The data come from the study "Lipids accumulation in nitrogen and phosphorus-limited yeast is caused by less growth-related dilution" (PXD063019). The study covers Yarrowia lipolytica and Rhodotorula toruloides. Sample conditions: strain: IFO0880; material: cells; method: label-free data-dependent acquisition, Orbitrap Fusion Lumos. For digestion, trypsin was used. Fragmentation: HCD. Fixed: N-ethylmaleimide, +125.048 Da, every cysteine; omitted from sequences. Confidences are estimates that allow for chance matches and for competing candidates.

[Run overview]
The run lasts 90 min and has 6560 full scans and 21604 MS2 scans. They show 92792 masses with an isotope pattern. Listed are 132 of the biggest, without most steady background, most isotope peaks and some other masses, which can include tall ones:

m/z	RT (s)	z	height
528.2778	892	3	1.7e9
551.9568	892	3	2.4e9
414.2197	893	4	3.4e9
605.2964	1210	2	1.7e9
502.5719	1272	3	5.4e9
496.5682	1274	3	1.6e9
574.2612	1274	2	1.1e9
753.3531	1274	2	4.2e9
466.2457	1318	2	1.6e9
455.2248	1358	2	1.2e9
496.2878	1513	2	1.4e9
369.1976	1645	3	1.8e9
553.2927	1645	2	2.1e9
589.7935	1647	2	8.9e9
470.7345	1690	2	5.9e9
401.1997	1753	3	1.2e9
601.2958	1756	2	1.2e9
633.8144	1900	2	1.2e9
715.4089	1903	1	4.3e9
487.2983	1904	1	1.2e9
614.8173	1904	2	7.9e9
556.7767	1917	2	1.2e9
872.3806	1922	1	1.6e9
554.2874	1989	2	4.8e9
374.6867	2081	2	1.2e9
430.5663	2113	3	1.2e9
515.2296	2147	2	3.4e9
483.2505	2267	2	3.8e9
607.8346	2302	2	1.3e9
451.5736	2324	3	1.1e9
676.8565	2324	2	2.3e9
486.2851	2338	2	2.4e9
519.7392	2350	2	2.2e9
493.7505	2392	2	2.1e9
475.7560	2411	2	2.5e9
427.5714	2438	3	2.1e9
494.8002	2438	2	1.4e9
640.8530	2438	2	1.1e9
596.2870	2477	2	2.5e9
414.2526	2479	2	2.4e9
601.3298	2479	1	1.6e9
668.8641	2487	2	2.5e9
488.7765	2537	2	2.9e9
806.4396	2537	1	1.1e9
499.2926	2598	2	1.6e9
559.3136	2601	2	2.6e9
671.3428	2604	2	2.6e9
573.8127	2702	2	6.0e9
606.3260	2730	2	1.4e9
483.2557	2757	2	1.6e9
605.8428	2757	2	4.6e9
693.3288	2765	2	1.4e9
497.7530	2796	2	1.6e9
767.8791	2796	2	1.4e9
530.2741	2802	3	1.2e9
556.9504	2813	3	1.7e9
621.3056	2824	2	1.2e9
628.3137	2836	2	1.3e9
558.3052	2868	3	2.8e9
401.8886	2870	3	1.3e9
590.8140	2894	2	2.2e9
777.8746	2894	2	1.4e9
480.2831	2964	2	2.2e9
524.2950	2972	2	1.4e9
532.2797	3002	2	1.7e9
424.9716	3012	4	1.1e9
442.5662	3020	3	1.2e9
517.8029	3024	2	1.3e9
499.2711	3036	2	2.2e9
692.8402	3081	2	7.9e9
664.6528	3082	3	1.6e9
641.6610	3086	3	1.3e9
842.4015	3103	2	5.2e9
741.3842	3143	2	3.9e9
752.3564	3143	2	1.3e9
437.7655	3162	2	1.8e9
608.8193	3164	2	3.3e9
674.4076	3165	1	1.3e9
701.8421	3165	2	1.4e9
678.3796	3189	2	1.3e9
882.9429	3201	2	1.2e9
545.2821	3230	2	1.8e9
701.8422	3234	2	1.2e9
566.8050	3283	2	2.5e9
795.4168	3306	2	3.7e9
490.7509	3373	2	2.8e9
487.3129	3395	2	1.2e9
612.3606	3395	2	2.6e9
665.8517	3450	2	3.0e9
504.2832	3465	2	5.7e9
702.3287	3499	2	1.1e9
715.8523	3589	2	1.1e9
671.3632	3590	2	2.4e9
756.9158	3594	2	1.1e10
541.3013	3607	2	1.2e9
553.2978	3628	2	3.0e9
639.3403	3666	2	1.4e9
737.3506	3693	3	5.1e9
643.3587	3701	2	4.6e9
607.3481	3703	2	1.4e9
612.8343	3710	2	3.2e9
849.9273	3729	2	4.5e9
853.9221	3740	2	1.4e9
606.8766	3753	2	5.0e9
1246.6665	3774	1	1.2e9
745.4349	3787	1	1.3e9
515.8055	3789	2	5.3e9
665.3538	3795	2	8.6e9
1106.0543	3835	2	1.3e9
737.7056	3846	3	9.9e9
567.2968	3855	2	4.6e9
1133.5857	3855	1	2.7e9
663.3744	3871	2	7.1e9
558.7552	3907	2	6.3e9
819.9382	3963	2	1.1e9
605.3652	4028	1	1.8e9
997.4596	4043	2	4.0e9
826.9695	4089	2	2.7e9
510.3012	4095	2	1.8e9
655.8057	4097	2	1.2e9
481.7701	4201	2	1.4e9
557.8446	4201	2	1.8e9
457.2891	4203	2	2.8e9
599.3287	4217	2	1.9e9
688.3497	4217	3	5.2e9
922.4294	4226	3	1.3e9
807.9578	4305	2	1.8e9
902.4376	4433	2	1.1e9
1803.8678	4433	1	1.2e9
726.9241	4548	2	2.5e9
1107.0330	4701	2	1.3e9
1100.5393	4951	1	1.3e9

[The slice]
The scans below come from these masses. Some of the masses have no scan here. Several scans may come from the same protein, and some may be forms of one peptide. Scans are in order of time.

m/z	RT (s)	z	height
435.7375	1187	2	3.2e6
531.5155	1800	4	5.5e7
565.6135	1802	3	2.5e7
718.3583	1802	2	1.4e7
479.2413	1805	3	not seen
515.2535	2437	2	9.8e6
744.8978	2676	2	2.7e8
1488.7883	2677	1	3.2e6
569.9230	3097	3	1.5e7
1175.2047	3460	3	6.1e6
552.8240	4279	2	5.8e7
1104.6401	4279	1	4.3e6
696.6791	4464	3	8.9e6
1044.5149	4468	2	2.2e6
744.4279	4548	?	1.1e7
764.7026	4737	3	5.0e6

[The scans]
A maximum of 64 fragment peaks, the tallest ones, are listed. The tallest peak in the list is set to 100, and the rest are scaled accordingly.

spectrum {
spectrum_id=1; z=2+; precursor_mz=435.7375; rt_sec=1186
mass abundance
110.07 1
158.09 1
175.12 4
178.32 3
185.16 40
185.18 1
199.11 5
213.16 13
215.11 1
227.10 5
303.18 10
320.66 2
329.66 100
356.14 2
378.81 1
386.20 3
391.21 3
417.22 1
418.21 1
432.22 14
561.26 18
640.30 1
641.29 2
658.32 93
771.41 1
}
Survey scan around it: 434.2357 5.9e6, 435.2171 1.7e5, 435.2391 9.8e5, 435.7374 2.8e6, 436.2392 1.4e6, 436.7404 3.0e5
Fragment matches: y1-17 158.09 | y1 175.12 | a2 185.16 | int(PE-28) 199.11 | b2 213.16 | int(PE) 227.10 | y2 303.18 | y5-18^2 320.66 | y5^2 329.66 | int(PEE) 356.14 | y6^2 386.20 | y3 432.22 | y4 561.26 | y5-18 640.30 | y5-17 641.29 | y5 658.32
Interpretation: VLPEEQR
Match probability: 0.99

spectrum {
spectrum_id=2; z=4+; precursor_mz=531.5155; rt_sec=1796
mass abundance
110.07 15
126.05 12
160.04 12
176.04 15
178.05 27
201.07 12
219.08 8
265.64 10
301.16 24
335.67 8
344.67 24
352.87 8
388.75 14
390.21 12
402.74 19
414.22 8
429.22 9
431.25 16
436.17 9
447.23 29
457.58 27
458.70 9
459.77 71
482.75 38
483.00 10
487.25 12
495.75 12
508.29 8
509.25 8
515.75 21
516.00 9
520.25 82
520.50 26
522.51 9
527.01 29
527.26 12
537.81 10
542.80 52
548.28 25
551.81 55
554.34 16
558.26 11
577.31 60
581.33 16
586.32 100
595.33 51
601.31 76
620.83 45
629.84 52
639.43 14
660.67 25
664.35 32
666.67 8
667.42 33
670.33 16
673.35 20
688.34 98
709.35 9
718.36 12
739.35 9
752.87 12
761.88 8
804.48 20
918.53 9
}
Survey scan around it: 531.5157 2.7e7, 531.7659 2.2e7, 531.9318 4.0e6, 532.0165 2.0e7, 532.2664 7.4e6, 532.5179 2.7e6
Fragment matches: H immonium 110.07 | y5-18^2 265.64 | y6-18^2 301.16 | y7-18^2 344.67 | y3 390.21 | b7^2 402.74 | y4-18 429.22 | b8^2 431.25 | y4 447.23 | y8-18^2 458.70 | b9^2 459.77 | b10^2 508.29 | precursor-18^4 527.01 | precursor-17^4 527.26 | b11-18^2 542.80 | y5 548.28 | b11^2 551.81 | b5 554.34 | b12-18^2 586.32 | b12^2 595.33 | y6-18 601.31 | a6 639.43 | b6 667.42 | y7-18 688.34 | b13^2 709.35 | b14^2 752.87 | b7 804.48 | b9 918.53
Interpretation: RVLGQLHGGPSSCSATGTNR
Match probability: 0.99

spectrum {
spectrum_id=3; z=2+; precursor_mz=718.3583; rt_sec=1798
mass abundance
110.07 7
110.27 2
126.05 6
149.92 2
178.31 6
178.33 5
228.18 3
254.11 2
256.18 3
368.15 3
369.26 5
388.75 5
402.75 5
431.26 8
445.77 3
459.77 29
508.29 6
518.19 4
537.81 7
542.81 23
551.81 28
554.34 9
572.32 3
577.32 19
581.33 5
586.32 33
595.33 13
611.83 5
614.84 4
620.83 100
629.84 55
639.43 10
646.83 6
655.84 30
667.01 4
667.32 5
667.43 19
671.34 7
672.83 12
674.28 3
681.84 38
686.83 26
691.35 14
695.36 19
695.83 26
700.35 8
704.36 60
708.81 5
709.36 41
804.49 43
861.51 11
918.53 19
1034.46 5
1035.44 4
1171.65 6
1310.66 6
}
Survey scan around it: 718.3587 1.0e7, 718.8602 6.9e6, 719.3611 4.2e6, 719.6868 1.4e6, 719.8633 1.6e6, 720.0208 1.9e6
Relative to scan 2, this peptide measures about 687.33 Da lighter. Recurring here: that scan's b7, b7^2, b8^2, b9, b9^2, b10^2, b11^2 and b12^2.
Fragment matches: H immonium 110.07 | a2 228.18 | b2 256.18 | b3 369.26 | b7^2 402.75 | b8^2 431.26 | b9^2 459.77 | b10^2 508.29 | y4 518.19 | b11-18^2 542.81 | b11^2 551.81 | b5 554.34 | b12-18^2 586.32 | b12^2 595.33 | a6 639.43 | b6 667.43 | precursor-18^2 709.36 | b7 804.49 | b8 861.51 | b9 918.53 | b12-18 1171.65
Interpretation: RVLGQLHGGPSSC
Match probability: 0.99

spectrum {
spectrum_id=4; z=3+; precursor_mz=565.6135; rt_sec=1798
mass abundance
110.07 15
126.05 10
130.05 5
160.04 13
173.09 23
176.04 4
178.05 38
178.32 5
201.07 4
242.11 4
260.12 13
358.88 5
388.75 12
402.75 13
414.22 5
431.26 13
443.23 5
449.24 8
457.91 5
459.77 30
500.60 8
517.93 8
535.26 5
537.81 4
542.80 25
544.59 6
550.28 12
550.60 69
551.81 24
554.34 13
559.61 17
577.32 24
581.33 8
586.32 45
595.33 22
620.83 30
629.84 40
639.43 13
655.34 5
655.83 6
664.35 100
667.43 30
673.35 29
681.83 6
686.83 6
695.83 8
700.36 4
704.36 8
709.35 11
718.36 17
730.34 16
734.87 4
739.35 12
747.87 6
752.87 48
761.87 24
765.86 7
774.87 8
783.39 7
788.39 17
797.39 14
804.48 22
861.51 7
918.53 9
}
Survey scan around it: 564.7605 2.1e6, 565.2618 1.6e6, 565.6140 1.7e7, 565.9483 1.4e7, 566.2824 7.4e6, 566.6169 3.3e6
Relative to scan 3, this peptide measures about 259.12 Da heavier. The two peak together, so the shorter may have broken off the longer in the ion source. Shared peaks include that scan's b7, b7^2, b8, b8^2, b9, b9^2, b11^2 and b12^2.
Fragment matches: H immonium 110.07 | y2-18 173.09 | int(GPS) 242.11 | y3-18 260.12 | b7^2 402.75 | b8^2 431.26 | b9^2 459.77 | b11-18^2 542.80 | b11^2 551.81 | b5 554.34 | precursor-18^3 559.61 | b12-18^2 586.32 | b12^2 595.33 | a6 639.43 | b6 667.43 | b13^2 709.35 | b14^2 752.87 | b15^2 788.39 | b7 804.48 | b8 861.51 | b9 918.53
Interpretation: RVLGQLHGGPSSCSAT
Match probability: 0.99

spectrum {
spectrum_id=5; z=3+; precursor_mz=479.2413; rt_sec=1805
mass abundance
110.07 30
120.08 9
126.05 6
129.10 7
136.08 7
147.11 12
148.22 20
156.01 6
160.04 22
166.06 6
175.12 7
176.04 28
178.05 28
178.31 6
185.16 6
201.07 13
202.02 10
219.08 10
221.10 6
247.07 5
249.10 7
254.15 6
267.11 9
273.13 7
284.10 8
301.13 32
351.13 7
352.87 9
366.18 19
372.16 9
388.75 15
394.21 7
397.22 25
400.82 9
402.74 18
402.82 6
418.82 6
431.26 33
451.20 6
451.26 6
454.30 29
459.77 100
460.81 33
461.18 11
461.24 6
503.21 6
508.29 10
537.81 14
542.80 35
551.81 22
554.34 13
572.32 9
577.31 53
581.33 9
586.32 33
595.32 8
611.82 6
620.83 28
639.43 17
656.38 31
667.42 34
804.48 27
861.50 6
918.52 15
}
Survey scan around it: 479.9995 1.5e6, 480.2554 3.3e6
The same neutral mass as scan 3, at another charge and at about the same time. Shared peaks include that scan's b7^2, b8, b8^2, b9, b9^2, b10^2, b11^2 and b12^2.
Fragment matches: H immonium 110.07 | b2-17^2 120.08 | y1 247.07 | b7^2 402.74 | b8^2 431.26 | b9^2 459.77 | b10^2 508.29 | b11-18^2 542.80 | b11^2 551.81 | b5 554.34 | b12-18^2 586.32 | b12^2 595.32 | a6 639.43 | b6 667.42 | b7 804.48 | b8 861.50 | b9 918.52
Interpretation: RVLGQLHGGPSSC
Match probability: 0.99

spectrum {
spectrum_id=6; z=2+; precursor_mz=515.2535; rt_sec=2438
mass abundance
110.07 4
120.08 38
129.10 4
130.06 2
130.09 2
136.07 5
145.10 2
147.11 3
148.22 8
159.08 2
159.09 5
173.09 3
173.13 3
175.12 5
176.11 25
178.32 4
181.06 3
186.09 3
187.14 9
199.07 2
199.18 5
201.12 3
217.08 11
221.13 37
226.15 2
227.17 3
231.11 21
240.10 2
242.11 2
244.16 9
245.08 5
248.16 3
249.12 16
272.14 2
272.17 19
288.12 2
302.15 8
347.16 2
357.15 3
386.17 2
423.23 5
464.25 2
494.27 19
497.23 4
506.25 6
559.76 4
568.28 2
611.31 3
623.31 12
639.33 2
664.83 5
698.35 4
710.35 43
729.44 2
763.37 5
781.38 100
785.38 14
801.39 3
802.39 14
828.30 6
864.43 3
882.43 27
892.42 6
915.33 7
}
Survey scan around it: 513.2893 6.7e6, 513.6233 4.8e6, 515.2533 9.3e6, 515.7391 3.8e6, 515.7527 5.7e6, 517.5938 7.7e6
Fragment matches: F immonium 120.08 | int(TA-28) 145.10 | int(AS) 159.08 | int(TA) 173.09 | y1 175.12 | int(SE-18) 199.07 | int(SE) 217.08 | a2 221.13 | b2-18 231.11 | b2 249.12 | int(ASE) 288.12 | b3-18 302.15 | y6-17^2 347.16 | y3 423.23 | y4 494.27 | precursor-18^2 506.25 | y5 623.31 | y6 710.35 | y7-18 763.37 | y7 781.38 | y8 882.43
Interpretation: FTASEAFTR
Match probability: 0.99

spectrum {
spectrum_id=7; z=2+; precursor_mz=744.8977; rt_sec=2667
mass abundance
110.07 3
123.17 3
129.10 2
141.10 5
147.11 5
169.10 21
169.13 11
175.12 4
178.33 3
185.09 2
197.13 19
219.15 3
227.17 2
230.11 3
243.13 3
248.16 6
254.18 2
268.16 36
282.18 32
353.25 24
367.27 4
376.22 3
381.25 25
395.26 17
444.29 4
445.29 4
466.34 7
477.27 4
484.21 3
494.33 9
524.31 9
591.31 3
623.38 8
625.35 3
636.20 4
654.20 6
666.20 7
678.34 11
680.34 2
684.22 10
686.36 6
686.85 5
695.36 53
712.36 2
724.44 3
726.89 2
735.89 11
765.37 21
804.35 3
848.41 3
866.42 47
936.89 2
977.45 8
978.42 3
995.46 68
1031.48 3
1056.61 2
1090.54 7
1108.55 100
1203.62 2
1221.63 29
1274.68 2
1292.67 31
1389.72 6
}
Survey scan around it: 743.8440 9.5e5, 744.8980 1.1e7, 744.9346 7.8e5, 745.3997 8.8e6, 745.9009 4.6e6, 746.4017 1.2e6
Fragment matches: y1-18 129.10 | int(PA-28) 141.10 | y1 147.11 | int(PA) 169.10 | a2 169.13 | b2 197.13 | int(IL) 227.17 | int(TQ) 230.11 | int(LE) 243.13 | y2 248.16 | b3 268.16 | int(PAI) 282.18 | a4 353.25 | y3 376.22 | b4 381.25 | int(PAIL) 395.26 | a5 466.34 | y4 477.27 | b5 494.33 | int(PAILE) 524.31 | y5 591.31 | b6 623.38 | int(PAILET) 625.35 | y6 678.34 | y13-18^2 686.36 | y13-17^2 686.85 | y13^2 695.36 | precursor-18^2 735.89 | y7 765.37 | y8-18 848.41 | y8 866.42 | y9-18 977.45 | y9 995.46 | y10-18 1090.54 | y10 1108.55 | y11-18 1203.62 | y11 1221.63 | y12 1292.67 | y13 1389.72
Interpretation: VPAILETSSNTQTK
Match probability: 0.99

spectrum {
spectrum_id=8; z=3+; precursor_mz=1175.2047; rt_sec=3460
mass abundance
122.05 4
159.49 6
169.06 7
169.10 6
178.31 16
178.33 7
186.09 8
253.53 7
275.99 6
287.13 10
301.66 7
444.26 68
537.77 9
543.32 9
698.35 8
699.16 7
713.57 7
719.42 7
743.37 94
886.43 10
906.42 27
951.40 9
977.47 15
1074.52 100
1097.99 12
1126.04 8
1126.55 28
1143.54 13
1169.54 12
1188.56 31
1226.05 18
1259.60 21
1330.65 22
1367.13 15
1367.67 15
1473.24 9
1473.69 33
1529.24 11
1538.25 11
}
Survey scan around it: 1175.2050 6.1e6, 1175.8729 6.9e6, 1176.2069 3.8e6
Fragment matches: b2-17 169.06 | int(PA) 169.10 | b2 186.09 | b3 287.13 | y4 444.26 | y10^2 537.77 | y7 743.37 | y18^2 886.43 | y8 906.42 | y9 977.47 | y10 1074.52 | precursor-17^3 1169.54 | y11 1188.56 | y12 1259.60 | y13 1330.65 | y27^2 1367.13
Interpretation: GQTYEPDPAAFHSTSYPSTGVAANPAYPSDPTAR
Match probability: 0.90

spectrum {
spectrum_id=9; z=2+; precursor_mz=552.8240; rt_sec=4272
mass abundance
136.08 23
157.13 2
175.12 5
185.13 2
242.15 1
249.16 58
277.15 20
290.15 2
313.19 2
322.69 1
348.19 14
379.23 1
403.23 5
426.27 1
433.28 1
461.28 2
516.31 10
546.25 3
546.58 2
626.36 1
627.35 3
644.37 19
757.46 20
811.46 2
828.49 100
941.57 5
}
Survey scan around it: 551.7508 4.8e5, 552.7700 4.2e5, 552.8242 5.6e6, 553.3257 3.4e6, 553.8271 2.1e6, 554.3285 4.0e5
Fragment matches: Y immonium 136.08 | int(IA-28) 157.13 | y1 175.12 | int(IA) 185.13 | int(LQ) 242.15 | a2 249.16 | b2 277.15 | y2 290.15 | int(ALQ) 313.19 | y5^2 322.69 | b3 348.19 | y6^2 379.23 | y3 403.23 | int(IALQ) 426.27 | a4 433.28 | b4 461.28 | y4 516.31 | y5-18 626.36 | y5-17 627.35 | y5 644.37 | y6 757.46 | y7-17 811.46 | y7 828.49 | y8 941.57
Interpretation: YIALQILDR
Match probability: 0.99

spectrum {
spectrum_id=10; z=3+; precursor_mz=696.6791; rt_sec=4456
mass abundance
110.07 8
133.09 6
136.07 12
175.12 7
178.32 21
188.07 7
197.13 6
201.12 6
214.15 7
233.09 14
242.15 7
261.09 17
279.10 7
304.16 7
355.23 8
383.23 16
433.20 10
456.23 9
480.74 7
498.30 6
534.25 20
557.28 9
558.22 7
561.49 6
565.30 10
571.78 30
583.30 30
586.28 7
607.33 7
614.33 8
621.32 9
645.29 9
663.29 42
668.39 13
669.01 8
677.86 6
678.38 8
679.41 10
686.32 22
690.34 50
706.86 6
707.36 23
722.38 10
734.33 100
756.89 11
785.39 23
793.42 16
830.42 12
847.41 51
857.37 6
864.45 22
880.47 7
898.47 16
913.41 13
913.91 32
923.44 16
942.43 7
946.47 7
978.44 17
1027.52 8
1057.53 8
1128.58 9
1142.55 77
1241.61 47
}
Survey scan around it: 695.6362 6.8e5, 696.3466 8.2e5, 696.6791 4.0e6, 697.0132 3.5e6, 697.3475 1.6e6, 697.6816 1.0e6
Fragment matches: H immonium 110.07 | Y immonium 136.07 | y1 175.12 | b2 201.12 | int(GLA) 242.15 | int(YD) 279.10 | y2 304.16 | y3 433.20 | y4 534.25 | b11^2 571.78 | b12^2 621.32 | y5-18 645.29 | y5 663.29 | b13^2 677.86 | b7 722.38 | y6 734.33 | b8 793.42 | y7 847.41 | b9 864.45 | y8 946.47 | b10 1027.52 | b11 1142.55 | b12 1241.61
Interpretation: SLVDHGLAAYDVLAETEER
Match probability: 0.99

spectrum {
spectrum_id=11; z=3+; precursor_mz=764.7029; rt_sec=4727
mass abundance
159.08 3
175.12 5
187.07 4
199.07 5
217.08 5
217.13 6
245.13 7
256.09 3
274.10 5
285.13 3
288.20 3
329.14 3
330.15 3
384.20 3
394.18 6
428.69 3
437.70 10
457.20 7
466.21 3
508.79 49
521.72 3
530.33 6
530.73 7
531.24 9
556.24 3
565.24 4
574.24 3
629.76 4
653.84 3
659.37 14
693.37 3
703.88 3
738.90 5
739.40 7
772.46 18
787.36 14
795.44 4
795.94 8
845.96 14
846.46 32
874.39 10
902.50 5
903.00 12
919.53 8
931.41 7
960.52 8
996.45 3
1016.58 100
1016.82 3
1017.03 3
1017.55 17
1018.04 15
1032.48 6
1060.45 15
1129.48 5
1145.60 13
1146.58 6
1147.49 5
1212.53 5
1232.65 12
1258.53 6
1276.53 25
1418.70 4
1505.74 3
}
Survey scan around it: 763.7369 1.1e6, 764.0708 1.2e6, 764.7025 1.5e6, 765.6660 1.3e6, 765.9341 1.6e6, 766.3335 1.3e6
Fragment matches: int(GE-28) 159.08 | y1 175.12 | int(GE) 187.07 | int(ES-18) 199.07 | int(ES) 217.08 | int(PF-28) 217.13 | int(PF) 245.13 | int(SGE-18) 256.09 | int(SGE) 274.10 | b2 285.13 | y2 288.20 | b5^2 330.15 | b3 384.20 | b6^2 394.18 | b7-18^2 428.69 | b7^2 437.70 | b8-18^2 457.20 | b8^2 466.21 | y8^2 508.79 | b9-18^2 521.72 | y4 530.33 | b9^2 530.73 | b4 531.24 | b10-18^2 565.24 | b10^2 574.24 | b11-18^2 629.76 | y5 659.37 | y6 772.46 | b6 787.36 | b7 874.39 | y7-17 902.50 | y7 919.53 | b8 931.41 | b9-64 996.45 | y8 1016.58 | b9 1060.45 | b10-18 1129.48 | b10 1147.49 | b11-64 1212.53 | y10 1232.65 | b11 1276.53 | y13 1505.74
Interpretation: HFVM[Oxidation]QQSGESEPFIEEILR
Match probability: 0.99

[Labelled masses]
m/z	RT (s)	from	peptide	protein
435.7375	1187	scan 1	VLPEEQR	BY PROTMAP: gi|472583837|gb|EMS21461.1| exportin-1 [Rhodosporidium toruloides NP11] gi|647402254|emb|CDR48536.1| RHTO0S18e02212g1_1 [Rhodosporidium toruloides] (A0A0K3CC03)
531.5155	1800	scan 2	RVLGQLHGGPSSCSATGTNR	Protease 1 (P15636) of Achromobacter lyticus, a contaminant
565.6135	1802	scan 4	RVLGQLHGGPSSCSAT	Protease 1 (P15636) of Achromobacter lyticus, a contaminant
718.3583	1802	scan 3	RVLGQLHGGPSSC	Protease 1 (P15636) of Achromobacter lyticus, a contaminant
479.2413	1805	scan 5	RVLGQLHGGPSSC	Protease 1 (P15636) of Achromobacter lyticus, a contaminant
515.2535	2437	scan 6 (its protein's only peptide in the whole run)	FTASEAFTR	BY PROTMAP: gi|472587984|gb|EMS25480.1| Exocyst complex, component Exoc1 [Rhodosporidium toruloides NP11] gi|647401513|emb|CDR47803.1| RHTO0S15e02168g1_1 [Rhodosporidium toruloides] (A0A0K3CGY4) (rests on one peptide)
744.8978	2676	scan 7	VPAILETSSNTQTK	BY PROTMAP: gi|472583837|gb|EMS21461.1| exportin-1 [Rhodosporidium toruloides NP11] gi|647402254|emb|CDR48536.1| RHTO0S18e02212g1_1 [Rhodosporidium toruloides] (A0A0K3CC03)
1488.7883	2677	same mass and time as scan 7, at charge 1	VPAILETSSNTQTK	BY PROTMAP: gi|472583837|gb|EMS21461.1| exportin-1 [Rhodosporidium toruloides NP11] gi|647402254|emb|CDR48536.1| RHTO0S18e02212g1_1 [Rhodosporidium toruloides] (A0A0K3CC03)
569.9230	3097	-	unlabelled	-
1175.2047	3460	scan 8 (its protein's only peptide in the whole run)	GQTYEPDPAAFHSTSYPSTGVAANPAYPSDPTAR	chitin synthase (A0A2T0A844) (rests on one peptide)
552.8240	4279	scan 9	YIALQILDR	BY PROTMAP: gi|472583837|gb|EMS21461.1| exportin-1 [Rhodosporidium toruloides NP11] gi|647402254|emb|CDR48536.1| RHTO0S18e02212g1_1 [Rhodosporidium toruloides] (A0A0K3CC03)
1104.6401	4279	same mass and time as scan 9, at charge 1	YIALQILDR	BY PROTMAP: gi|472583837|gb|EMS21461.1| exportin-1 [Rhodosporidium toruloides NP11] gi|647402254|emb|CDR48536.1| RHTO0S18e02212g1_1 [Rhodosporidium toruloides] (A0A0K3CC03)
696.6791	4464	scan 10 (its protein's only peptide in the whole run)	SLVDHGLAAYDVLAETEER	BY PROTMAP: gi|472580434|gb|EMS18234.1| Homeodomain-like containing protein [Rhodosporidium toruloides NP11] gi|647395147|emb|CDR36351.1| RHTO0S02e00826g1_1 [Rhodosporidium toruloides] (A0A0K3C4K6) (rests on one peptide)
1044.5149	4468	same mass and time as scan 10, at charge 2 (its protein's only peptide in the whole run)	SLVDHGLAAYDVLAETEER	BY PROTMAP: gi|472580434|gb|EMS18234.1| Homeodomain-like containing protein [Rhodosporidium toruloides NP11] gi|647395147|emb|CDR36351.1| RHTO0S02e00826g1_1 [Rhodosporidium toruloides] (A0A0K3C4K6) (rests on one peptide)
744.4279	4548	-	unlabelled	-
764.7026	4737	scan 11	HFVM[Oxidation]QQSGESEPFIEEILR	BY PROTMAP: gi|472583837|gb|EMS21461.1| exportin-1 [Rhodosporidium toruloides NP11] gi|647402254|emb|CDR48536.1| RHTO0S18e02212g1_1 [Rhodosporidium toruloides] (A0A0K3CC03)

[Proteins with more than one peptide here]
- Scans 1, 7, 9 and 11: 4 peptides of BY PROTMAP: gi|472583837|gb|EMS21461.1| exportin-1 [Rhodosporidium toruloides NP11] gi|647402254|emb|CDR48536.1| RHTO0S18e02212g1_1 [Rhodosporidium toruloides] (FGENESH: predicted gene_4.45, A0A0K3CC03). These scans cover residues 51-73, 81-87 and 608-626 of its 1085 residues.
- Scans 2, 3, 4 and 5: 3 peptides of Protease 1 (P15636, Achromobacter lyticus), a common contaminant. These scans cover residues 409-428 of its 653 residues.